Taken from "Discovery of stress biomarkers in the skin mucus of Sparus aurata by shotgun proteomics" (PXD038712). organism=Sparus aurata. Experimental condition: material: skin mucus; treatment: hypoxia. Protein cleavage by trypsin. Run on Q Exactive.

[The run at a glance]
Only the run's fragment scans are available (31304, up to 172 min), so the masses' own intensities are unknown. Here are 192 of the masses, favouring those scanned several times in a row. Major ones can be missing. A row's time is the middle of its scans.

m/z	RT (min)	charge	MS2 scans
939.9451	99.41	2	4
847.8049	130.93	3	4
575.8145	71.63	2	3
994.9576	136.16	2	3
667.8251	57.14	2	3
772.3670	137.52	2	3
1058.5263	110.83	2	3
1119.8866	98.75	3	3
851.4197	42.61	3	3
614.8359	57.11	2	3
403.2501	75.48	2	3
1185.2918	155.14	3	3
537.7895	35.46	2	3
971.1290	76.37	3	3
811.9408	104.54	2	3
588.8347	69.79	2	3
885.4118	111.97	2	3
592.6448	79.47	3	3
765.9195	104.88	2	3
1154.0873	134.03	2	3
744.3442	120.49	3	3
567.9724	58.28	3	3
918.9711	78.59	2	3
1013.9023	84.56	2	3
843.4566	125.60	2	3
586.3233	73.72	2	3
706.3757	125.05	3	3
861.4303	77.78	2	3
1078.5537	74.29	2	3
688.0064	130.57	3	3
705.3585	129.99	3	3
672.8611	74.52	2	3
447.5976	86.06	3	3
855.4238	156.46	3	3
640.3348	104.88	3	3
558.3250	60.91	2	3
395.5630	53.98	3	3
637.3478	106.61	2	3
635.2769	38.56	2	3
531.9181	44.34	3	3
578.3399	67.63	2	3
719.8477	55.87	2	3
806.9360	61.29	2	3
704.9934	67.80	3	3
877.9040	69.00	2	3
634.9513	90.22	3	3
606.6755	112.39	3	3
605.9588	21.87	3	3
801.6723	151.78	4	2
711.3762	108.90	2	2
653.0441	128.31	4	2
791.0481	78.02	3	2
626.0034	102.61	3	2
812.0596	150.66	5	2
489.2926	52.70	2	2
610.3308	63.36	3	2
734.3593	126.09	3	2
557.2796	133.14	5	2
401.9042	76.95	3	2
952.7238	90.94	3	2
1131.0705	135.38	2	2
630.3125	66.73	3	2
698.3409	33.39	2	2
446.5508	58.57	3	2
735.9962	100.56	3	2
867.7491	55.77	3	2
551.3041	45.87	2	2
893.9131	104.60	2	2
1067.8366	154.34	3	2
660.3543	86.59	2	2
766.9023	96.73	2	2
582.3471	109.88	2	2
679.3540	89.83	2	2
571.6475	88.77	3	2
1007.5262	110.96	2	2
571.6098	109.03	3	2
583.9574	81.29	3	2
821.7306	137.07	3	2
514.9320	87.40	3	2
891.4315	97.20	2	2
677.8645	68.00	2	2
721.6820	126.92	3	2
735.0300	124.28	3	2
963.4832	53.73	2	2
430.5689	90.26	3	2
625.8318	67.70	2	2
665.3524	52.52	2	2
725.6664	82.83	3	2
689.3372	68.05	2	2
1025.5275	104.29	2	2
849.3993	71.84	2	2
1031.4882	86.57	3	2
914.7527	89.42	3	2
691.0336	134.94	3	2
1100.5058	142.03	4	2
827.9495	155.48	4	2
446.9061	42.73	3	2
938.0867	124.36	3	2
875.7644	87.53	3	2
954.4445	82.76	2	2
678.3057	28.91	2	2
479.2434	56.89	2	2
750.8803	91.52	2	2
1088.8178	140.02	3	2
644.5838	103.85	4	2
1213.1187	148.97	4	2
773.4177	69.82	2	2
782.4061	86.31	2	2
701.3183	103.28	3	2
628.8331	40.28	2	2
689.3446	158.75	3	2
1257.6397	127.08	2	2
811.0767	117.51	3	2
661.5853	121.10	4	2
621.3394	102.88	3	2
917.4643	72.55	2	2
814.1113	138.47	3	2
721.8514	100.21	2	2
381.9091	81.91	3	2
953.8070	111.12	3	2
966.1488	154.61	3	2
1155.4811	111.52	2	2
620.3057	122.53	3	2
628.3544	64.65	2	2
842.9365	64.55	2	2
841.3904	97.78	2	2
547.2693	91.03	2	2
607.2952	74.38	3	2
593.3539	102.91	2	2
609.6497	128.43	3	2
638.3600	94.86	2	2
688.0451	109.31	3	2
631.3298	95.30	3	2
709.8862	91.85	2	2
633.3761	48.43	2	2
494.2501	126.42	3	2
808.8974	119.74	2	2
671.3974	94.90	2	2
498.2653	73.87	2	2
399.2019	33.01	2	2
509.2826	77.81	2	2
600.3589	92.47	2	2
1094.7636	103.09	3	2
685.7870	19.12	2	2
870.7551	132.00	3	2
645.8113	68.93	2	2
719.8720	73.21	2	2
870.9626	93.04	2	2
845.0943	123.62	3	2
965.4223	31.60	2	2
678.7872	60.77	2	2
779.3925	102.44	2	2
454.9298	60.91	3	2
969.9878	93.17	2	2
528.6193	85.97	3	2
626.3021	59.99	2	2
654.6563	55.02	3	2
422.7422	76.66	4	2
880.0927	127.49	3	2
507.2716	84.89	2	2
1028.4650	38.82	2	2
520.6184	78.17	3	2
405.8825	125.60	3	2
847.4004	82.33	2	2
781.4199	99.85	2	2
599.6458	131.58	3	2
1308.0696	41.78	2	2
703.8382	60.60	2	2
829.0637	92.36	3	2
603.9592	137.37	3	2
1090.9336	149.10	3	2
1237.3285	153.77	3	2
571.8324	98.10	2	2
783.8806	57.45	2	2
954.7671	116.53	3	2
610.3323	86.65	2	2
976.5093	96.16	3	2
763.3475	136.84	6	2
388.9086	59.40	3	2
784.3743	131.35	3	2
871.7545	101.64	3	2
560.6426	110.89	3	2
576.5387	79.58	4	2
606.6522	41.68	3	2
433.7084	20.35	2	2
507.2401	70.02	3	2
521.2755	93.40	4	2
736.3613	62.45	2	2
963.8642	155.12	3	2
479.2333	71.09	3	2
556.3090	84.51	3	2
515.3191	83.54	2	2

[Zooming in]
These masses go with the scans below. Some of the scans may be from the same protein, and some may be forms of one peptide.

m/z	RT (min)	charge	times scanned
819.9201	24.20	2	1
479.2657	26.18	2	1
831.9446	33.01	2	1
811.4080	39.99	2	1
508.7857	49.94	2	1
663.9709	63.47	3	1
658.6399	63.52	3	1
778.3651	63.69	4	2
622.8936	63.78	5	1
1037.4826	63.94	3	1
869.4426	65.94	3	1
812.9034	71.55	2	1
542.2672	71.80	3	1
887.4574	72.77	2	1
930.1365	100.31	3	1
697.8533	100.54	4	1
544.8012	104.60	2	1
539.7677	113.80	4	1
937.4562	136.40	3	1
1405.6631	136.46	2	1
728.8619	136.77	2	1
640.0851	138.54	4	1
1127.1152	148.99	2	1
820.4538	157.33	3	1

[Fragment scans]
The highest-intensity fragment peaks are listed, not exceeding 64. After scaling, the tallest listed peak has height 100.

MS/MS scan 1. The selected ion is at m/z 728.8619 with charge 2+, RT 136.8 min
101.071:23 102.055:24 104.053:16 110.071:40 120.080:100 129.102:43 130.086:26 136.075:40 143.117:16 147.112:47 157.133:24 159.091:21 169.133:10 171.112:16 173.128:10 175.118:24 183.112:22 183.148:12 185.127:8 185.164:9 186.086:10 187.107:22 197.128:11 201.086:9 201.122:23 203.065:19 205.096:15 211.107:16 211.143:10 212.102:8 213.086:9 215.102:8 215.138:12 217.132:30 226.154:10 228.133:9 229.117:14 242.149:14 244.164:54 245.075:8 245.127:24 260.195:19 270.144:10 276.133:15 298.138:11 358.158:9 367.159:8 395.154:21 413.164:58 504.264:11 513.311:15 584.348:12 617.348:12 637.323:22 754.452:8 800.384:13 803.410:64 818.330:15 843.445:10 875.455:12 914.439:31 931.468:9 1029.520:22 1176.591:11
Annotated peaks: 147.112 (y1), 260.195 (y2), 504.264 (y4), 617.348 (y5), 803.410 (y7), 931.468 (y8), 211.107 (b2), 298.138 (b3), 413.164 (b4), 129.102 (y1-H2O), 130.086 (y1-NH3), 914.439 (y8-NH3), 395.154 (b4-H2O), 183.112 (a2), 270.144 (a3), 358.158 (int(ELD)), 101.071 (immonium Q), 102.055 (immonium E)
Top hit: [Gln->pyro-Glu]-QVSDLQGELDELK (0.99)
Protein: Kinectin 1 (KTN1, A0A671USY5)

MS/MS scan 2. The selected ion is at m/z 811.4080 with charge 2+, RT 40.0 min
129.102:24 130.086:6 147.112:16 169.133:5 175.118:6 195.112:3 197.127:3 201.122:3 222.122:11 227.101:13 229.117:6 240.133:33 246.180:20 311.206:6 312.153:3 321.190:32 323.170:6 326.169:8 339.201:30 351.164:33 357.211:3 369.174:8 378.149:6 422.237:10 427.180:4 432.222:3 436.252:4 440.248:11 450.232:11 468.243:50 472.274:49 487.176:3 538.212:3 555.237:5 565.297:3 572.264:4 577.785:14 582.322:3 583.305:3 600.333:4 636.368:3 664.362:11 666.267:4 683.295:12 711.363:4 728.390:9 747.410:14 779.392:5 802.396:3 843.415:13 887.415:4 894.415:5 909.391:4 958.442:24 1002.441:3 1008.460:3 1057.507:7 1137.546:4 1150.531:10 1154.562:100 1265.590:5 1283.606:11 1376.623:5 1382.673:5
Annotated peaks: 147.112 (y1), 246.180 (y2), 472.274 (y4), 600.333 (y5), 728.390 (y6), 843.415 (y7), 958.442 (y8), 1057.507 (y9), 1154.562 (y10), 577.785 (y10++), 1283.606 (y11), 1382.673 (y12), 240.133 (b2), 339.201 (b3), 468.243 (b4), 565.297 (b5), 664.362 (b6), 779.392 (b7), 894.415 (b8), 1150.531 (b10), 1376.623 (b12), 129.102 (y1-H2O), 130.086 (y1-NH3), 357.211 (y3-H2O), 582.322 (y5-H2O), 583.305 (y5-NH3), 711.363 (y6-NH3), 1137.546 (y10-NH3), 1265.590 (y11-H2O), 222.122 (b2-H2O), 321.190 (b3-H2O), 450.232 (b4-H2O), 311.206 (a3), 440.248 (a4), 636.368 (a6), 802.396 (p-H2O++), 169.133 (int(PV-CO)), 197.127 (int(PV)), 201.122 (int(VE-CO)), 227.101 (int(EP)), 229.117 (int(VE)), 312.153 (int(PVD)), 326.169 (int(VEP)), 427.180 (int(PVDD)), 487.176 (int(DDQQ)), 555.237 (int(PVDDQ)), 683.295 (int(PVDDQQ))
Top hit: [Gln->pyro-Glu]-QKVEPVDDQQPEVK (0.99)
Protein: Kinectin 1 (KTN1, A0A671USY5)

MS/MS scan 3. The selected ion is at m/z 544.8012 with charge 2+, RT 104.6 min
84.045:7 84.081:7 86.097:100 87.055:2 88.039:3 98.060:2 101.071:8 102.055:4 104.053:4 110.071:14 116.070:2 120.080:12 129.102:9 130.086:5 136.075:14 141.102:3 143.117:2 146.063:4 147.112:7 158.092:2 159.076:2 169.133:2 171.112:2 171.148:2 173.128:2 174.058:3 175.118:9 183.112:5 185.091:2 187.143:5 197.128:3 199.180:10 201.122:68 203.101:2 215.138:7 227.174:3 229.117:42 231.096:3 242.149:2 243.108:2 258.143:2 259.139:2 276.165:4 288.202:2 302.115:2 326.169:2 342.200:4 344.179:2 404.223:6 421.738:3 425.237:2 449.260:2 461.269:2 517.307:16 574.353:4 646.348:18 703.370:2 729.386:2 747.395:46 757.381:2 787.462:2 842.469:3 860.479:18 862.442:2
Annotated peaks: 175.118 (y1), 276.165 (y2), 404.223 (y3), 517.307 (y4), 646.348 (y5), 747.395 (y6), 860.479 (y7), 229.117 (b2), 342.200 (b3), 158.092 (y1-NH3), 259.139 (y2-NH3), 729.386 (y6-H2O), 842.469 (y7-H2O), 421.738 (y7-H2O++), 425.237 (b4-H2O), 88.039 (a1), 201.122 (a2), 187.143 (int(LT-CO)), 197.128 (int(LT-H2O)), 199.180 (int(LL-CO)), 203.101 (int(TE-CO)), 215.138 (int(LT)), 227.174 (int(LL)), 231.096 (int(TE)), 242.149 (int(LQ)), 326.169 (int(LTE-H2O)), 344.179 (int(LTE)), 84.045 (immonium E-H2O), 86.097 (immonium L/I), 101.071 (immonium Q), 102.055 (immonium E)
Top hit: DLLTELQTR (0.99)
Protein: Kinectin 1 (KTN1, A0A671USY5)

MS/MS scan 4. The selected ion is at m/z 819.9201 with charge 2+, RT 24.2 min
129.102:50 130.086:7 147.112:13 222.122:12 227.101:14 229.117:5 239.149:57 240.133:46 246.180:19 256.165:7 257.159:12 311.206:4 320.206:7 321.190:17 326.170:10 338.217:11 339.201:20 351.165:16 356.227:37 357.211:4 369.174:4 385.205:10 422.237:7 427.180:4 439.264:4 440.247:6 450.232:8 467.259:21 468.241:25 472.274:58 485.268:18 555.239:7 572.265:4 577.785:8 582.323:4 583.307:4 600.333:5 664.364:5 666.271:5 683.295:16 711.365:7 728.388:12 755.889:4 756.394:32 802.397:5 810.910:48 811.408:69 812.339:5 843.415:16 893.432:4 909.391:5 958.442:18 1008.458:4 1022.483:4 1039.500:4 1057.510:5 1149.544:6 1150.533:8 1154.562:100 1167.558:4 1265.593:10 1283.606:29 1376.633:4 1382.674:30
Against scan 2, the neutral mass is about 17.02 Da heavier. The peaks in common include scan 2's y6, y7, y8, y9, y10, y10++, y11 and y12. Moved by the same mass: that scan's b2 to 257.159, b3 to 356.227, b4 to 485.268, b5 to 582.323, b10 to 1167.558.
Annotated peaks: 147.112 (y1), 246.180 (y2), 472.274 (y4), 600.333 (y5), 728.388 (y6), 843.415 (y7), 958.442 (y8), 1057.510 (y9), 1154.562 (y10), 577.785 (y10++), 1283.606 (y11), 1382.674 (y12), 755.889 (y13++), 257.159 (b2), 356.227 (b3), 485.268 (b4), 582.323 (b5), 1039.500 (b9), 1167.558 (b10), 129.102 (y1-H2O), 130.086 (y1-NH3), 357.211 (y3-H2O), 583.307 (y5-NH3), 711.365 (y6-NH3), 1265.593 (y11-H2O), 239.149 (b2-H2O), 240.133 (b2-NH3), 338.217 (b3-H2O), 339.201 (b3-NH3), 467.259 (b4-H2O), 468.241 (b4-NH3), 664.364 (b6-NH3), 893.432 (b8-H2O), 1149.544 (b10-H2O), 1150.533 (b10-NH3), 1376.633 (b12-NH3), 810.910 (p-H2O++), 811.408 (p-NH3++), 227.101 (int(EP)), 229.117 (int(VE)), 326.170 (int(VEP)), 427.180 (int(PVDD)), 555.239 (int(PVDDQ)), 683.295 (int(PVDDQQ))
Top hit: QKVEPVDDQQPEVK (0.99)
Protein: Kinectin 1 (KTN1, A0A671USY5)

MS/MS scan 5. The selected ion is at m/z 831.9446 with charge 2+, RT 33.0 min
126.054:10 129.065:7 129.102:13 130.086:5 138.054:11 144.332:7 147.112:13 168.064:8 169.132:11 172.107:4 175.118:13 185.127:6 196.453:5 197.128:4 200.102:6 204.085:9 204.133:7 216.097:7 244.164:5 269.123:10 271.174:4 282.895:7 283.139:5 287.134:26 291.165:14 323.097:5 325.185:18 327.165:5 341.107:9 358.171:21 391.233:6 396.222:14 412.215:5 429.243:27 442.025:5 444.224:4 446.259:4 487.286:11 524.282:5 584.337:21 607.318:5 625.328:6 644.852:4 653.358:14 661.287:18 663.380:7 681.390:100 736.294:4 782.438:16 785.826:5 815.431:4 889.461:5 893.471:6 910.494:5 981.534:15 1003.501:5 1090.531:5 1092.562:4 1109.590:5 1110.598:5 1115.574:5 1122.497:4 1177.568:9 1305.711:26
Annotated peaks: 147.112 (y1), 204.133 (y2), 291.165 (y3), 487.286 (y5), 584.337 (y6), 681.390 (y7), 782.438 (y8), 910.494 (y9), 981.534 (y10), 1109.590 (y11), 1305.711 (y13), 653.358 (y13++), 287.134 (b3), 358.171 (b4), 129.102 (y1-H2O), 130.086 (y1-NH3), 663.380 (y7-H2O), 893.471 (y9-NH3), 1092.562 (y11-NH3), 644.852 (y13-NH3++), 269.123 (b3-H2O), 169.132 (int(PV-CO)), 172.107 (int(QA-CO)), 197.128 (int(PV)), 200.102 (int(QA)), 216.097 (int(SQ)), 325.185 (int(PVQ)), 327.165 (int(QTP)), 391.233 (int(PPPV)), 396.222 (int(QAPV)), 524.282 (int(PVQAQ)), 625.328 (int(PVQAQT)), 1110.598 (y11 M+1)
Top hit: ASQAPVQAQTPPPVSGK (0.99)
Protein: Kinectin 1 (KTN1, A0A671USY5)

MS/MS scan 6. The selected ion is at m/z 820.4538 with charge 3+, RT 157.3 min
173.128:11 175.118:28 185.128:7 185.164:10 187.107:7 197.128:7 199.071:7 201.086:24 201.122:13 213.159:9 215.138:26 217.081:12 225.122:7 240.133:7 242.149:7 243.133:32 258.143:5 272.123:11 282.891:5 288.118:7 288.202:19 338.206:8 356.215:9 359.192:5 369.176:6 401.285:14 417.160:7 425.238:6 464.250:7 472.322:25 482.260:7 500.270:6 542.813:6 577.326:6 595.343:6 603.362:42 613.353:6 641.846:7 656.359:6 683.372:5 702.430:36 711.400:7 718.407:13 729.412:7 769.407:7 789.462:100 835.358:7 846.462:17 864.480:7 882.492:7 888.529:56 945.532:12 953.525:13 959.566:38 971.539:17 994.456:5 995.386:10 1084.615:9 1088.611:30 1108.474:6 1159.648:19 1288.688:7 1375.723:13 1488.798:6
Annotated peaks: 175.118 (y1), 288.202 (y2), 401.285 (y3), 472.322 (y4), 603.362 (y5), 702.430 (y6), 789.462 (y7), 888.529 (y8), 959.566 (y9), 1088.611 (y10), 1159.648 (y11), 1288.688 (y12), 1375.723 (y13), 1488.798 (y14), 243.133 (b2), 356.215 (b3), 500.270 (b5), 613.353 (b6), 971.539 (b10), 1084.615 (b11), 225.122 (b2-H2O), 338.206 (b3-H2O), 425.238 (b4-H2O), 482.260 (b5-H2O), 595.343 (b6-H2O), 769.407 (b8-H2O), 882.492 (b9-H2O), 953.525 (b10-H2O), 215.138 (a2), 173.128 (int(LS-CO)), 185.128 (int(LA)), 187.107 (int(VS)), 199.071 (int(SE-H2O)), 201.086 (int(EA)), 201.122 (int(LS)), 217.081 (int(SE)), 240.133 (int(LSG-H2O)), 258.143 (int(LSG)), 272.123 (int(AEA)), 288.118 (int(SEA)), 359.192 (int(SSLA)), 417.160 (int(SEAE))
Top hit: ELLSGLSSLALSEAEAVSVMALLR (0.99)
Protein: Kinectin 1 (KTN1, A0A671USY5)

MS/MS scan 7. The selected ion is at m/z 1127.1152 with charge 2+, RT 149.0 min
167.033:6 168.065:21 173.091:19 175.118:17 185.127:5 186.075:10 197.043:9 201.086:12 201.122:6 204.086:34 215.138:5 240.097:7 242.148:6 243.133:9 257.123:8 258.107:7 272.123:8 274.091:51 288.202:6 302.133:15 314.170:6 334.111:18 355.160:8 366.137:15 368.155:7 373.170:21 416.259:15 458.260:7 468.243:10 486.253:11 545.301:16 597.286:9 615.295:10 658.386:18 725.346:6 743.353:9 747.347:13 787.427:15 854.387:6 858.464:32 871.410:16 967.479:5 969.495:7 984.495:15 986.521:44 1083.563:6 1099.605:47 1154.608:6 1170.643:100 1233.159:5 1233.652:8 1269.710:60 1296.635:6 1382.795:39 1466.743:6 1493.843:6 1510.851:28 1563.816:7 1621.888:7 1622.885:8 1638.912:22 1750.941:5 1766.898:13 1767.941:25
Annotated peaks: 175.118 (y1), 288.202 (y2), 416.259 (y3), 545.301 (y4), 658.386 (y5), 787.427 (y6), 858.464 (y7), 986.521 (y8), 1099.605 (y9), 1170.643 (y10), 1269.710 (y11), 1382.795 (y12), 1510.851 (y13), 1638.912 (y14), 1767.941 (y15), 173.091 (b2), 302.133 (b3), 373.170 (b4), 486.253 (b5), 615.295 (b6), 743.353 (b7), 871.410 (b8), 984.495 (b9), 1083.563 (b10), 1154.608 (b11), 969.495 (y8-NH3), 1621.888 (y14-NH3), 355.160 (b4-H2O), 468.243 (b5-H2O), 597.286 (b6-H2O), 725.346 (b7-H2O), 854.387 (b8-NH3), 458.260 (a5), 185.127 (int(AL)), 201.086 (int(AE)), 215.138 (int(LE-CO)), 240.097 (int(EQ-H2O)), 242.148 (int(QL)), 243.133 (int(LE)), 257.123 (int(QQ)), 258.107 (int(EQ)), 272.123 (int(AEA)), 314.170 (int(EAL)), 1622.885 (y14-NH3 M+1)
Top hit: TAEALEQQLVALQAEIEQLR (0.90)
Protein: Kinectin 1 (KTN1, A0A671USY5)

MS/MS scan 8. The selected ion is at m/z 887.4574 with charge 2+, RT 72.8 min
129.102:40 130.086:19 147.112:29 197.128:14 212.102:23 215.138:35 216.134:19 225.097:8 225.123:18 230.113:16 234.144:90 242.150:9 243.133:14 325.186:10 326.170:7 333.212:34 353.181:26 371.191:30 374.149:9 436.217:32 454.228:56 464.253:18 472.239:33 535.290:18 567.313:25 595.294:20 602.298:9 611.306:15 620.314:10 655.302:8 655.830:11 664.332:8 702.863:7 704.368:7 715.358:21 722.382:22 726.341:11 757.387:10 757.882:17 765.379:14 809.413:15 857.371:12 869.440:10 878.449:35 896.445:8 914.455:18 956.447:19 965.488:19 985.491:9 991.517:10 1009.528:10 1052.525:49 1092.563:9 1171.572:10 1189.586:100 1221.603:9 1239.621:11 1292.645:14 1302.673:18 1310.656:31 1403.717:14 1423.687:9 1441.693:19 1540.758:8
Annotated peaks: 147.112 (y1), 234.144 (y2), 333.212 (y3), 464.253 (y4), 535.290 (y5), 664.332 (y6), 765.379 (y7), 965.488 (y9), 1052.525 (y10), 1189.586 (y11), 595.294 (y11++), 1302.673 (y12), 1403.717 (y13), 243.133 (b2), 371.191 (b3), 472.239 (b4), 722.382 (b6), 809.413 (b7), 896.445 (b8), 1009.528 (b9), 1239.621 (b11), 620.314 (b11++), 1310.656 (b12), 655.830 (b12++), 1441.693 (b13), 1540.758 (b14), 129.102 (y1-H2O), 130.086 (y1-NH3), 216.134 (y2-H2O), 1171.572 (y11-H2O), 757.387 (y14-H2O++), 757.882 (y14-NH3++), 225.123 (b2-H2O), 353.181 (b3-H2O), 454.228 (b4-H2O), 567.313 (b5-H2O), 704.368 (b6-H2O), 991.517 (b9-H2O), 1092.563 (b10-H2O), 1221.603 (b11-H2O), 611.306 (b11-H2O++), 1292.645 (b12-H2O), 1423.687 (b13-H2O), 215.138 (a2), 212.102 (int(QT-H2O)), 225.097 (int(HS)), 230.113 (int(QT)), 242.150 (int(IQ))
Top hit: EIQTIHSSLTEAMVSK (0.99)
Protein: Kinectin 1 (KTN1, A0A671USY5)

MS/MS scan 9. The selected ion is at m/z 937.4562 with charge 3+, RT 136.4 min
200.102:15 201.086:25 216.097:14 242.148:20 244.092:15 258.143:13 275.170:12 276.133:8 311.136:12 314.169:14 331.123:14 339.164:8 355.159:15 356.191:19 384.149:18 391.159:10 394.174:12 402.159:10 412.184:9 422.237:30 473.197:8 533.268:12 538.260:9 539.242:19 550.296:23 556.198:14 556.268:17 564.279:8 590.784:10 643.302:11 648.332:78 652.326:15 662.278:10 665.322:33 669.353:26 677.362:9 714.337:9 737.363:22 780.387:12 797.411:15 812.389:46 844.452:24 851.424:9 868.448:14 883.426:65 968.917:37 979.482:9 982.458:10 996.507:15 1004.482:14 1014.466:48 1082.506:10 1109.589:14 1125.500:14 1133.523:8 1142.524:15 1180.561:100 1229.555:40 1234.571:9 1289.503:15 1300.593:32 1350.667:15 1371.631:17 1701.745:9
Annotated peaks: 275.170 (y2), 422.237 (y3), 550.296 (y4), 665.322 (y5), 812.389 (y6), 883.426 (y7), 1014.466 (y8), 1142.524 (y9), 1229.555 (y10), 1300.593 (y11), 1371.631 (y12), 1701.745 (y15), 201.086 (b2), 314.169 (b3), 556.268 (b5), 669.353 (b6), 797.411 (b7), 868.448 (b8), 996.507 (b9), 1109.589 (b10), 258.143 (y2-NH3), 533.268 (y4-NH3), 1125.500 (y9-NH3), 538.260 (b5-H2O), 539.242 (b5-NH3), 652.326 (b6-NH3), 780.387 (b7-NH3), 851.424 (b8-NH3), 979.482 (b9-NH3), 200.102 (int(QA)), 216.097 (int(SQ)), 242.148 (int(IQ)), 244.092 (int(DQ)), 276.133 (int(QF)), 331.123 (int(SDQ)), 356.191 (int(IQN)), 391.159 (int(FDQ)), 402.159 (int(SDQA))
Top hit: AEIQNLQAQISDQAASQMAFDQFQK (0.99)
Protein: Kinectin 1 (KTN1, A0A671USY5)
Looks chimeric with: YFTLGLPTGSTPLGC[Carbamidomethyl]YK (2+, m/z 937.97): 311.136 (b2), 412.184 (b3), 737.363 (y6), 982.458 (y9), 1180.561 (y11), 1350.667 (y13)

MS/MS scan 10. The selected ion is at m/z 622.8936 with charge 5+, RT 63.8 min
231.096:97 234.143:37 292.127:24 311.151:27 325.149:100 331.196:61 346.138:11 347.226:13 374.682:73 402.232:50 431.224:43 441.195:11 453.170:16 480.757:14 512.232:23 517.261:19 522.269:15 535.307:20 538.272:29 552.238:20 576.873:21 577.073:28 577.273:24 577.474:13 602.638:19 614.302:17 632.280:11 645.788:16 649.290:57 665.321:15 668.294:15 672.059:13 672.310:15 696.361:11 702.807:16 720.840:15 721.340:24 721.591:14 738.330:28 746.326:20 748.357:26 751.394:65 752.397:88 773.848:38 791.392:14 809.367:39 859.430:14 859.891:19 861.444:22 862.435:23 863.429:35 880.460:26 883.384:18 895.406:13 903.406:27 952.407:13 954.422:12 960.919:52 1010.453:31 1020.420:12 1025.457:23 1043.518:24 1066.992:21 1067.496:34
Annotated peaks: 234.143 (y2), 331.196 (y3), 402.232 (y4), 517.261 (y5), 632.280 (y6), 746.326 (y7), 883.384 (y8), 954.422 (y9), 1025.457 (y10), 645.788 (y12++), 702.807 (y13++), 738.330 (y14++), 773.848 (y15++), 809.367 (y16++), 859.891 (y17++), 903.406 (y18++), 960.919 (y19++), 1010.453 (y20++), 1066.992 (y21++), 895.406 (y26+++), 576.873 (y28^5), 231.096 (b2), 952.407 (y19-NH3++), 441.195 (int(EPVD)), 453.170 (int(DEAH)), 512.232 (int(PVDEA)), 649.290 (int(PVDEAH)), 577.073 (y28^5 M+1), 577.273 (y28^5 M+2), 577.474 (y28^5 M+3), 1067.496 (y21++ M+1)
Top hit: TEPVDEAHVLVDSTAAANHQAAHNDDAPSK (0.99)
Protein: Kinectin 1 (KTN1, A0A671USY5)

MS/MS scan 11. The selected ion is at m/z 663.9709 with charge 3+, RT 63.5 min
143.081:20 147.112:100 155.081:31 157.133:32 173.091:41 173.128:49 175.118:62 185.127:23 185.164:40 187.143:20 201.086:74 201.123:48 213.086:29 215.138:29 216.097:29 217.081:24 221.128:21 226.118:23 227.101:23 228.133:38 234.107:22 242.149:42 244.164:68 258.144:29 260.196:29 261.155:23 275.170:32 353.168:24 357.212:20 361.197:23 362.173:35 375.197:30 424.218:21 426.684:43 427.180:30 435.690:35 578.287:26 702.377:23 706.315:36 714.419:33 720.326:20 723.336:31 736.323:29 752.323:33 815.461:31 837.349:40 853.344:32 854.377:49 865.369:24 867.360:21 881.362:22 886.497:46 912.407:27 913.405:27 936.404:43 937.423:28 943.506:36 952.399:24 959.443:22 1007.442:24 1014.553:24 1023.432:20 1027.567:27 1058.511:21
Annotated peaks: 147.112 (y1), 261.155 (y2), 375.197 (y3), 736.323 (y6), 865.369 (y7), 936.404 (y8), 1007.442 (y9), 723.336 (b6), 362.173 (b6++), 435.690 (b7++), 706.315 (b6-NH3), 353.168 (b6-H2O++), 853.344 (b7-NH3), 426.684 (b7-H2O++), 427.180 (b7-NH3++)
Top hit: QELHSQM[Oxidation]LAAETEMNNK (0.55); QELHSQMLAAETEM[Oxidation]NNK (0.45)
Too few site-determining ions to place the modification firmly.
Protein: Kinectin 1 (KTN1, A0A671USY5)

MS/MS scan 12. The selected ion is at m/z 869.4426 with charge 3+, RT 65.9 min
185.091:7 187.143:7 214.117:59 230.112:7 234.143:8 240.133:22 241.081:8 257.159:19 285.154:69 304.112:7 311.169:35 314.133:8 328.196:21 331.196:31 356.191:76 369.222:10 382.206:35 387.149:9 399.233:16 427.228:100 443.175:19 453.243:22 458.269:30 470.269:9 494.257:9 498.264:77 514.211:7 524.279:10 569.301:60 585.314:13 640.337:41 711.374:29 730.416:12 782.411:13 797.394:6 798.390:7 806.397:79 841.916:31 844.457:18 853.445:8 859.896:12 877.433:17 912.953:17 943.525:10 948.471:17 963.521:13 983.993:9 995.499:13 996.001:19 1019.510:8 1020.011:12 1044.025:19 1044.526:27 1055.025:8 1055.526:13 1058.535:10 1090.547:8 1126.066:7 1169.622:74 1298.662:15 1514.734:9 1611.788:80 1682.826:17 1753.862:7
Annotated peaks: 458.269 (y4), 730.416 (y7), 844.457 (y8), 943.525 (y9), 1169.622 (y11), 585.314 (y11++), 1298.662 (y12), 1514.734 (y14), 1611.788 (y15), 806.397 (y15++), 1682.826 (y16), 841.916 (y16++), 1753.862 (y17), 877.433 (y17++), 912.953 (y18++), 948.471 (y19++), 983.993 (y20++), 1019.510 (y21++), 1055.025 (y22++), 1090.547 (y23++), 1126.066 (y24++), 214.117 (b3), 285.154 (b4), 356.191 (b5), 427.228 (b6), 498.264 (b7), 569.301 (b8), 640.337 (b9), 711.374 (b10), 782.411 (b11), 853.445 (b12), 328.196 (y6-H2O++), 797.394 (y15-H2O++), 257.159 (a4), 399.233 (a6), 470.269 (a7), 185.091 (int(PS)), 240.133 (int(AAP)), 311.169 (int(AAAP)), 314.133 (int(PSE)), 443.175 (int(PSEE)), 1020.011 (y21++ M+1), 1055.526 (y22++ M+1)
Top hit: AAAAAAAAAAAAAAPSEEPEVNGSKPVSR (0.99)
Protein: Kinectin 1 (KTN1, A0A671USY5)

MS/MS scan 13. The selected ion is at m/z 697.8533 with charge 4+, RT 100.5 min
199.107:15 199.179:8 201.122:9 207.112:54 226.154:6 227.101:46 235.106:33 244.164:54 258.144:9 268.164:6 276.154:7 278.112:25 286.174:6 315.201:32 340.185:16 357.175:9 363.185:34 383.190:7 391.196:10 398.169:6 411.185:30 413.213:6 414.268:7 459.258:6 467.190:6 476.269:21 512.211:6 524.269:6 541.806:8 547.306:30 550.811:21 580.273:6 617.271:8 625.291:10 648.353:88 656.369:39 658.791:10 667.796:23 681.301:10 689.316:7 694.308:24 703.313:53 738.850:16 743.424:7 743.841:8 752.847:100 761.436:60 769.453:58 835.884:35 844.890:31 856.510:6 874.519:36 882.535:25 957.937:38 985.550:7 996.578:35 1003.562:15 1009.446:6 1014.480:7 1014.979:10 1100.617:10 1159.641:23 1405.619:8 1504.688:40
Annotated peaks: 276.154 (y2), 363.185 (y3), 476.269 (y4), 547.306 (y5), 648.353 (y6), 761.436 (y7), 874.519 (y8), 1003.562 (y9), 1100.617 (y10), 550.811 (y10++), 357.175 (b3), 1009.446 (b8), 617.271 (b10++), 667.796 (b11++), 1405.619 (b12), 703.313 (b12++), 1504.688 (b13), 752.847 (b13++), 844.890 (b15++), 957.937 (b17++), 1014.480 (b18++), 258.144 (y2-H2O), 743.424 (y7-H2O), 856.510 (y8-H2O), 985.550 (y9-H2O), 541.806 (y10-H2O++), 658.791 (b11-H2O++), 694.308 (b12-H2O++), 743.841 (b13-H2O++), 835.884 (b15-H2O++), 201.122 (a2), 199.107 (int(PE-CO)), 227.101 (int(PE)), 268.164 (int(AVP)), 286.174 (int(LTA)), 340.185 (int(PEL)), 411.185 (int(PSPE)), 524.269 (int(PSPEL)), 1014.979 (b18++ M+1)
Top hit: VEQMHQQQSHTAVPSPELLTALSEK (0.99)
Protein: Kinectin 1 (KTN1, A0A671USY5)

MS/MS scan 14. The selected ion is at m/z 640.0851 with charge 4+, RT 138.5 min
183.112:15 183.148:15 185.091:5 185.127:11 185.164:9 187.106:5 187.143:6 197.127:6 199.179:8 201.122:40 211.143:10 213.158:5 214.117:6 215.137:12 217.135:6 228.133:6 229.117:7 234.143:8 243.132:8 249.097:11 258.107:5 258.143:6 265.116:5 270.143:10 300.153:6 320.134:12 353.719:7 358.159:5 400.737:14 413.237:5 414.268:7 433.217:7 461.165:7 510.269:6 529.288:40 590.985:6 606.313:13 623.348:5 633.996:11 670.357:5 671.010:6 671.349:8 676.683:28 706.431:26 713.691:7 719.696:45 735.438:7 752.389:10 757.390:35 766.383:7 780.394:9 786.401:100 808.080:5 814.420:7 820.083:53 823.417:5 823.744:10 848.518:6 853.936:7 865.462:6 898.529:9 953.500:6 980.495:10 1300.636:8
Annotated peaks: 400.737 (y6++), 529.288 (y9++), 510.269 (y13+++), 590.985 (y15+++), 633.996 (y16+++), 676.683 (y17+++), 719.696 (y18+++), 757.390 (y19+++), 786.401 (y20+++), 820.083 (y21+++), 201.122 (b2), 670.357 (y5-NH3), 183.112 (b2-H2O), 270.143 (b3-H2O), 215.137 (int(LE-CO)), 228.133 (int(NL)), 243.132 (int(LE)), 258.107 (int(EQ))
Top hit: VTSLEQEIERLSDGAELENLRR (0.90)
Protein: Kinectin 1 (KTN1, A0A671USY5)

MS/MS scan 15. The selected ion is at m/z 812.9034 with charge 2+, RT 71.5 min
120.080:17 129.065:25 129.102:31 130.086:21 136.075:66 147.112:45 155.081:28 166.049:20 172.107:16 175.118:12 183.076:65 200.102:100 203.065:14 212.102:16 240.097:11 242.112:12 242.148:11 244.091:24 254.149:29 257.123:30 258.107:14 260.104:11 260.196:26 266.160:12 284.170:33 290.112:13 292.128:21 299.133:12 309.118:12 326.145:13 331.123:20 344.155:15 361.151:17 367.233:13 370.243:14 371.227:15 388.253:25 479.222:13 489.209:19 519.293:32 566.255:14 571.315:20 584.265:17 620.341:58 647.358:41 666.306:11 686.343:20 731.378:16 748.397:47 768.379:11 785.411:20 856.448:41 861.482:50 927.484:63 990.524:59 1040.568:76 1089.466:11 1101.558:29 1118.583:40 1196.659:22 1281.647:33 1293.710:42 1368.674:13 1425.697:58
Annotated peaks: 147.112 (y1), 260.196 (y2), 388.253 (y3), 519.293 (y4), 620.341 (y5), 748.397 (y6), 861.482 (y7), 990.524 (y8), 1118.583 (y9), 1281.647 (y10), 1368.674 (y11), 1425.697 (y12), 200.102 (b2), 257.123 (b3), 344.155 (b4), 129.102 (y1-H2O), 130.086 (y1-NH3), 370.243 (y3-H2O), 371.227 (y3-NH3), 731.378 (y6-NH3), 1101.558 (y9-NH3), 768.379 (y13-H2O++), 183.076 (b2-NH3), 240.097 (b3-NH3), 326.145 (b4-H2O), 489.209 (b5-H2O), 172.107 (a2), 242.148 (int(LQ)), 258.107 (int(QE)), 260.104 (int(MQ)), 292.128 (int(YQ)), 361.151 (int(QTM)), 136.075 (immonium Y)
Top hit: AQGSYQELQTMQIK (0.99)
Protein: Kinectin 1 (KTN1, A0A671USY5)
Looks chimeric with: GADSPGVLAAVDSTVHK (2+, m/z 812.42): 129.065 (b2), 244.091 (b3), 284.170 (y2), 331.123 (b4), 571.315 (y5), 584.265 (b7), 686.343 (y6), 785.411 (y7), 856.448 (y8), 927.484 (y9), 1040.568 (y10), 1196.659 (y12), 1293.710 (y13)

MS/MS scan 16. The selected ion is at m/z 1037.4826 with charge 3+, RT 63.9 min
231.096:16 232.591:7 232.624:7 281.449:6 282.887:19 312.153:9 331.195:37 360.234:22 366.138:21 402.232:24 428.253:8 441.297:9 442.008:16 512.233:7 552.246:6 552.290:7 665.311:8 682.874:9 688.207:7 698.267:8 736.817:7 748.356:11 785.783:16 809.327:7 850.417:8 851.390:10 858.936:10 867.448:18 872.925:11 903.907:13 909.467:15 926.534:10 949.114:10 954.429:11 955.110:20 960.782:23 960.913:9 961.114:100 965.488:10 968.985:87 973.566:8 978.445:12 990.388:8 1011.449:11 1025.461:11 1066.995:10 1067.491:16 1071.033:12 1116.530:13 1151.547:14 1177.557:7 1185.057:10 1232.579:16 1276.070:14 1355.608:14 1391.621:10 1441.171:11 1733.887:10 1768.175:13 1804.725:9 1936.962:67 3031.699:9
The same neutral mass as scan 10, in a different charge state and at about the same time. Shared peaks include that scan's b2, y3, y4, y9, y10, y19++ and y21++.
Annotated peaks: 331.195 (y3), 402.232 (y4), 954.429 (y9), 1025.461 (y10), 960.913 (y19++), 1066.995 (y21++), 1116.530 (y22++), 1185.057 (y23++), 960.782 (y28+++), 231.096 (b2), 978.445 (b9), 1067.491 (y21++ M+1)
Top hit: TEPVDEAHVLVDSTAAANHQAAHNDDAPSK (0.90)
Protein: Kinectin 1 (KTN1, A0A671USY5)

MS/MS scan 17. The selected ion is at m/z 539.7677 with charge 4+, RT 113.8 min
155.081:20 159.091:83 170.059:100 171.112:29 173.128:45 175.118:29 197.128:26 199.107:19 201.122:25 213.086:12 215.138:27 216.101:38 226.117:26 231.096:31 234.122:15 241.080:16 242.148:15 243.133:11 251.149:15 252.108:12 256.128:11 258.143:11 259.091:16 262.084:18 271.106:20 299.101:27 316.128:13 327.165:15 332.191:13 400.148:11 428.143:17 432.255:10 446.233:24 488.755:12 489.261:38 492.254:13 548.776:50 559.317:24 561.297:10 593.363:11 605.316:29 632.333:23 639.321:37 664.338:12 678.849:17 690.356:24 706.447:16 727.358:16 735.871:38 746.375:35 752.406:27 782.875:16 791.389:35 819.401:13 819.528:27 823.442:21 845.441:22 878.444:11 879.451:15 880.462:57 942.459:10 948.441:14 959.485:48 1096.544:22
Annotated peaks: 432.255 (y3), 561.297 (y4), 632.333 (y5), 746.375 (y6), 845.441 (y7), 959.485 (y8), 1096.544 (y9), 548.776 (y9++), 605.316 (y10++), 678.849 (y11++), 735.871 (y12++), 316.128 (b2), 258.143 (y2-H2O), 942.459 (y8-NH3), 727.358 (y12-NH3++), 791.389 (y13-NH3++), 159.091 (immonium W)
Top hit: WEELQNFLHNVNAEREK (0.99)
Protein: Kinectin 1 (KTN1, A0A671USY5)

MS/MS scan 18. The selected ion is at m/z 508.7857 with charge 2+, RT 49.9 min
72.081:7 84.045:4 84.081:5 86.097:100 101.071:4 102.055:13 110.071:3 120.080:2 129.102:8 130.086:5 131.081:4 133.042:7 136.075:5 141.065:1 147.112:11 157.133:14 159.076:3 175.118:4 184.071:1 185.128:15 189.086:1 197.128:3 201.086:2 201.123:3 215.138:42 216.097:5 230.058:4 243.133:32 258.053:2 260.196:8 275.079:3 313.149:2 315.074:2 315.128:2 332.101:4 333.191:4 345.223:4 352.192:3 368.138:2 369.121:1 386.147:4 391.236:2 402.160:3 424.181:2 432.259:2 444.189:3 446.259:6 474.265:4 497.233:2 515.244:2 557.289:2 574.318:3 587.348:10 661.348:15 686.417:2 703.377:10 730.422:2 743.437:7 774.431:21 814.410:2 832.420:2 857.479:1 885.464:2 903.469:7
Annotated peaks: 147.112 (y1), 260.196 (y2), 446.259 (y4), 574.318 (y5), 661.348 (y6), 774.431 (y7), 903.469 (y8), 243.133 (b2), 129.102 (y1-H2O), 130.086 (y1-NH3), 557.289 (y5-NH3), 885.464 (y8-H2O), 215.138 (a2), 201.123 (int(LS)), 216.097 (int(SQ)), 315.128 (int(QGE)), 402.160 (int(SQGE)), 84.045 (immonium E-H2O), 84.081 (immonium K-NH3), 86.097 (immonium L/I), 101.071 (immonium Q), 102.055 (immonium E)
Top hit: LELSQGELK (0.99)
Protein: Kinectin 1 (KTN1, A0A671USY5)

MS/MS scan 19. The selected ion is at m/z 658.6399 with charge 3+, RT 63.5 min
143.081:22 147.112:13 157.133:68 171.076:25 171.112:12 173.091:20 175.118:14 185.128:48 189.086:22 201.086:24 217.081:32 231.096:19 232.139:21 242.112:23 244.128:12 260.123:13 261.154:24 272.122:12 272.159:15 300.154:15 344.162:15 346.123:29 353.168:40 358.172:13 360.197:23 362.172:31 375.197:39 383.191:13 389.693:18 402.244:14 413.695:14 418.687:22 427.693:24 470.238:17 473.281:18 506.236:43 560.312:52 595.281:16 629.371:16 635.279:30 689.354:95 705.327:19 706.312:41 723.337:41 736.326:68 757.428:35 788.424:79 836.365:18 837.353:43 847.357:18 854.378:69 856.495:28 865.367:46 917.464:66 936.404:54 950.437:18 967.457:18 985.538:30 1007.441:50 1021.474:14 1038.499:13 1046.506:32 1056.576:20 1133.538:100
Annotated peaks: 147.112 (y1), 261.154 (y2), 375.197 (y3), 506.236 (y4), 635.279 (y5), 736.326 (y6), 865.367 (y7), 936.404 (y8), 1007.441 (y9), 595.281 (b5), 723.337 (b6), 362.172 (b6++), 854.378 (b7), 427.693 (b7++), 967.457 (b8), 1038.499 (b9), 244.128 (y2-NH3), 358.172 (y3-NH3), 847.357 (y7-H2O), 705.327 (b6-H2O), 706.312 (b6-NH3), 353.168 (b6-H2O++), 836.365 (b7-H2O), 837.353 (b7-NH3), 418.687 (b7-H2O++), 950.437 (b8-NH3), 1021.474 (b9-NH3), 143.081 (int(AA)), 157.133 (int(LA-CO)), 173.091 (int(AE-CO)), 185.128 (int(LA)), 201.086 (int(AE)), 231.096 (int(ET)), 272.122 (int(AAE))
Top hit: QELHSQMLAAETEMNNK (0.99)
Protein: Kinectin 1 (KTN1, A0A671USY5)

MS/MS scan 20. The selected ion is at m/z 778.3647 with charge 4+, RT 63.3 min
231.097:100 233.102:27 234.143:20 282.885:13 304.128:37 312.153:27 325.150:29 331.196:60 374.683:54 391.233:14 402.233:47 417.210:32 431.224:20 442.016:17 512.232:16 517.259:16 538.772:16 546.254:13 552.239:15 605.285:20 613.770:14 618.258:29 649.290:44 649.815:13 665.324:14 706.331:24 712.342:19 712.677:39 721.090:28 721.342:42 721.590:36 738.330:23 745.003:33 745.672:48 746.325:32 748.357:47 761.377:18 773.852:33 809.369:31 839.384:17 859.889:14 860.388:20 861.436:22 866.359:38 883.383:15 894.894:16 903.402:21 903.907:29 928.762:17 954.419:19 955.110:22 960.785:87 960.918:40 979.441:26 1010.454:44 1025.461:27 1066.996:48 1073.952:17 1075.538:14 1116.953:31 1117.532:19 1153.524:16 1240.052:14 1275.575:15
The same neutral mass as scan 10, at another charge and at about the same time. Recurring here: that scan's y14++, y15++, y16++, y17++, y18++, y19++, y20++ and y21++.
Annotated peaks: 234.143 (y2), 331.196 (y3), 402.233 (y4), 517.259 (y5), 746.325 (y7), 883.383 (y8), 954.419 (y9), 1025.461 (y10), 1153.524 (y11), 738.330 (y14++), 773.852 (y15++), 809.369 (y16++), 859.889 (y17++), 903.402 (y18++), 960.918 (y19++), 1010.454 (y20++), 1066.996 (y21++), 960.785 (y28+++), 231.097 (b2), 866.359 (y8-NH3), 894.894 (y18-NH3++), 312.153 (int(PVD)), 512.232 (int(PVDEA)), 649.290 (int(PVDEAH)), 860.388 (y17++ M+1), 903.907 (y18++ M+1)
Top hit: TEPVDEAHVLVDSTAAANHQAAHNDDAPSK (0.99)
Protein: Kinectin 1 (KTN1, A0A671USY5)

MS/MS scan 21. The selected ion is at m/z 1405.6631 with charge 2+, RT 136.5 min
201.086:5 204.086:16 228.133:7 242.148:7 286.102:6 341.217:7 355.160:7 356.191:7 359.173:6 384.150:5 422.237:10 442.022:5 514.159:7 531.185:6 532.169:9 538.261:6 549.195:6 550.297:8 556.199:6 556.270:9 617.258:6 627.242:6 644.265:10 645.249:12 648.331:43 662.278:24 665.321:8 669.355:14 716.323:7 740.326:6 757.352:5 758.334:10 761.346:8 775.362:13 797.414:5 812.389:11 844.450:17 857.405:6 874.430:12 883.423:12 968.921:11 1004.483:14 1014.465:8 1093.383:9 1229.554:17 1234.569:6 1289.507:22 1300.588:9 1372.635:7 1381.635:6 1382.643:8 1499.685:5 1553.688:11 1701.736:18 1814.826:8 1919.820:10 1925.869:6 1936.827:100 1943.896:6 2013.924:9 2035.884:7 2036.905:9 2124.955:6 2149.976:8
The same neutral mass as scan 9, at another charge and at about the same time. Recurring here: scan 9's y4, y5, y6, y7, y8, y10, y11 and y15.
Annotated peaks: 422.237 (y3), 550.297 (y4), 665.321 (y5), 812.389 (y6), 883.423 (y7), 1014.465 (y8), 1229.554 (y10), 1300.588 (y11), 1499.685 (y13), 1701.736 (y15), 1814.826 (y16), 2013.924 (y18), 201.086 (b2), 556.270 (b5), 669.355 (b6), 797.414 (b7), 1925.869 (y17-NH3), 2124.955 (y19-NH3), 538.261 (b5-H2O), 356.191 (int(IQN))
Top hit: AEIQNLQAQISDQAASQMAFDQFQK (0.90)
Protein: Kinectin 1 (KTN1, A0A671USY5)
Looks chimeric with: SSEMNILVPGNDGDFTEC[Carbamidomethyl]PVPEQFK (2+, m/z 1405.63): 549.195 (b5), 648.331 (y5), 662.278 (b6), 775.362 (b7), 844.450 (y7), 874.430 (b8), 1004.483 (y8), 1234.569 (y10), 1381.635 (y11), 1553.688 (y13), 1936.827 (y17), 2035.884 (y18)

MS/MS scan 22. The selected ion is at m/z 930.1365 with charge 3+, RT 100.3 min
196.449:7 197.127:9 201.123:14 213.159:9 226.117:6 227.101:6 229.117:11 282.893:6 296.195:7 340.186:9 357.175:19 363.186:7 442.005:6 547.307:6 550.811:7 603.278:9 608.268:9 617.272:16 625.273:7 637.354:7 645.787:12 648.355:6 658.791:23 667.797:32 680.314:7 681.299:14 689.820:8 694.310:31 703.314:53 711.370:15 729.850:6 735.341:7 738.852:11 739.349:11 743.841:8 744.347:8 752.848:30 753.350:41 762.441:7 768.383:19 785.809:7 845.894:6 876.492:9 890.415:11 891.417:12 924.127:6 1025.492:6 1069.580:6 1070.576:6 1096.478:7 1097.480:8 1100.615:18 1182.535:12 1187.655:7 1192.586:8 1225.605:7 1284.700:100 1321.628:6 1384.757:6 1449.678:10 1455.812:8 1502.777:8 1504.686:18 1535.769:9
Same neutral mass as scan 13, at another charge and at about the same time. The peaks in common include that scan's b12++, b13, b13++, y3, y5, y6, y10 and y10++.
Annotated peaks: 363.186 (y3), 547.307 (y5), 648.355 (y6), 1100.615 (y10), 550.811 (y10++), 1187.655 (y11), 1284.700 (y12), 229.117 (b2), 357.175 (b3), 625.273 (b5), 1096.478 (b9), 617.272 (b10++), 667.797 (b11++), 703.314 (b12++), 1504.686 (b13), 752.848 (b13++), 608.268 (b10-H2O++), 658.791 (b11-H2O++), 694.310 (b12-H2O++), 743.841 (b13-H2O++), 201.123 (a2), 924.127 (p-H2O+++), 197.127 (int(VP)), 227.101 (int(PE)), 340.186 (int(PEL)), 637.354 (int(PSPELL)), 744.347 (b13-H2O++ M+1), 753.350 (b13++ M+1), 1097.480 (b9 M+1)
Top hit: VEQMHQQQSHTAVPSPELLTALSEK (0.99)
Protein: Kinectin 1 (KTN1, A0A671USY5)

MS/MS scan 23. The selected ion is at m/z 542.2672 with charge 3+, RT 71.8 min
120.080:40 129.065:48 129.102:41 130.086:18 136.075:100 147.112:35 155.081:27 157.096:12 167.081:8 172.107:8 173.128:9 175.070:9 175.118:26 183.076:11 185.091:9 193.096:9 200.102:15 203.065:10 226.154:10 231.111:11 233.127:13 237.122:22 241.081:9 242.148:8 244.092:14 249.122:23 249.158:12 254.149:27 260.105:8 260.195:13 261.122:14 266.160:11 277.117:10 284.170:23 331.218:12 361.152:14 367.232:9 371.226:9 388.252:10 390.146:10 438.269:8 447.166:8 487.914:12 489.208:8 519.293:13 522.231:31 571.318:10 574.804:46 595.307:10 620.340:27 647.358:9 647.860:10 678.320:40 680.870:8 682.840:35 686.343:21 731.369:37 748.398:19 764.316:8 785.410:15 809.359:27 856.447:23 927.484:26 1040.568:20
The same neutral mass as scan 15, at another charge and at about the same time. Shared peaks include that scan's b2, y1, y2, y3, y4, y5 and y6.
Annotated peaks: 147.112 (y1), 260.195 (y2), 388.252 (y3), 519.293 (y4), 620.340 (y5), 748.398 (y6), 200.102 (b2), 764.316 (b7), 129.102 (y1-H2O), 130.086 (y1-NH3), 371.226 (y3-NH3), 731.369 (y6-NH3), 183.076 (b2-NH3), 489.208 (b5-H2O), 172.107 (a2), 361.152 (int(QTM)), 136.075 (immonium Y)
Top hit: AQGSYQELQTMQIK (0.90)
Protein: Kinectin 1 (KTN1, A0A671USY5)
Looks chimeric with: GADSPGVLAAVDSTVHK (3+, m/z 541.95): 129.065 (b2), 244.092 (b3), 284.170 (y2), 571.318 (y5), 686.343 (y6), 785.410 (y7), 856.447 (y8), 927.484 (y9), 1040.568 (y10)

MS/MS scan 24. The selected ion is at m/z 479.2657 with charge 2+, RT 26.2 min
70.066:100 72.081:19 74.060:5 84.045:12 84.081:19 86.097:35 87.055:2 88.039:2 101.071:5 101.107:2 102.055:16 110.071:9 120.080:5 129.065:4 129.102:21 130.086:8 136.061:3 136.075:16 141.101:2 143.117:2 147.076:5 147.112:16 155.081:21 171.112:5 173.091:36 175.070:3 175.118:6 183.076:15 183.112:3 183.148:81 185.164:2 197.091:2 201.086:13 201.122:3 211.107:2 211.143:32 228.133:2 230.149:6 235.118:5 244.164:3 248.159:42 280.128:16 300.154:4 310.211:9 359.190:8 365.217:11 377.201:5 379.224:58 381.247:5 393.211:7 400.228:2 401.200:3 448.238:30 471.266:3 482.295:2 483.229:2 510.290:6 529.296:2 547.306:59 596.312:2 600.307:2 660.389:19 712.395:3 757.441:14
Annotated peaks: 147.112 (y1), 248.159 (y2), 377.201 (y3), 448.238 (y4), 547.306 (y5), 660.389 (y6), 757.441 (y7), 379.224 (y7++), 201.086 (b2), 510.290 (b5), 129.102 (y1-H2O), 130.086 (y1-NH3), 230.149 (y2-H2O), 359.190 (y3-H2O), 529.296 (y5-H2O), 183.076 (b2-H2O), 280.128 (b3-H2O), 393.211 (b4-H2O), 102.055 (a1), 173.091 (a2), 482.295 (a5), 143.117 (int(VA-CO)), 171.112 (int(VA)), 183.148 (int(PI-CO)), 211.143 (int(PI)), 300.154 (int(VAE)), 310.211 (int(PIV)), 381.247 (int(APIV)), 401.200 (int(VAET)), 70.066 (immonium P), 72.081 (immonium V), 74.060 (immonium T), 84.045 (immonium E-H2O), 84.081 (immonium K-NH3), 86.097 (immonium L/I), 101.107 (immonium K)
Top hit: EAPIVAETK (0.99)
Protein: Kinectin 1 (KTN1, A0A671USY5)

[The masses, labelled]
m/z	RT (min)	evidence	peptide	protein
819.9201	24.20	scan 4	QKVEPVDDQQPEVK	KTN1
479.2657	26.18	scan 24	EAPIVAETK	KTN1
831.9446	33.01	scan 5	ASQAPVQAQTPPPVSGK	KTN1
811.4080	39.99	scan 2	[Gln->pyro-Glu]-QKVEPVDDQQPEVK	KTN1
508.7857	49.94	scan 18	LELSQGELK	KTN1
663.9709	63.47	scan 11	QELHSQM[Oxidation]LAAETEMNNK (site uncertain)	KTN1
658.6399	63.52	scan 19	QELHSQMLAAETEMNNK	KTN1
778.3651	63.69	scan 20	TEPVDEAHVLVDSTAAANHQAAHNDDAPSK	KTN1
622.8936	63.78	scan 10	TEPVDEAHVLVDSTAAANHQAAHNDDAPSK	KTN1
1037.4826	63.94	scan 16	TEPVDEAHVLVDSTAAANHQAAHNDDAPSK	KTN1
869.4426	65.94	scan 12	AAAAAAAAAAAAAAPSEEPEVNGSKPVSR	KTN1
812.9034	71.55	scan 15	AQGSYQELQTMQIK	KTN1
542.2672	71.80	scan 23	AQGSYQELQTMQIK	KTN1
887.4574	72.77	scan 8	EIQTIHSSLTEAMVSK	KTN1
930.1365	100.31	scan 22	VEQMHQQQSHTAVPSPELLTALSEK	KTN1
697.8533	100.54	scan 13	VEQMHQQQSHTAVPSPELLTALSEK	KTN1
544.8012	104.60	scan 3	DLLTELQTR	KTN1
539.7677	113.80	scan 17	WEELQNFLHNVNAEREK	KTN1
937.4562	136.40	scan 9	AEIQNLQAQISDQAASQMAFDQFQK	KTN1
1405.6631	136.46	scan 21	AEIQNLQAQISDQAASQMAFDQFQK	KTN1
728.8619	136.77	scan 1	[Gln->pyro-Glu]-QVSDLQGELDELK	KTN1
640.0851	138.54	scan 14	VTSLEQEIERLSDGAELENLRR	KTN1
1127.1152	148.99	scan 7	TAEALEQQLVALQAEIEQLR	KTN1
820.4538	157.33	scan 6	ELLSGLSSLALSEAEAVSVMALLR	KTN1

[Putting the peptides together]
- Scans 1, 2, 3, 4, 5, 6, 7, 8, 9, 10, 11, 12, 13, 14, 15, 16, 17, 18, 19, 20, 21, 22, 23 and 24: 17 peptides of Kinectin 1 (KTN1, A0A671USY5). These scans cover residues 147-175, 202-218, 225-238, 249-257, 280-309, 330-353, 434-447, 541-557, 563-579, 582-597, 702-726, 821-840, 887-911, 914-926, 1048-1056, 1062-1083 and 1111-1119 of its 1242 residues.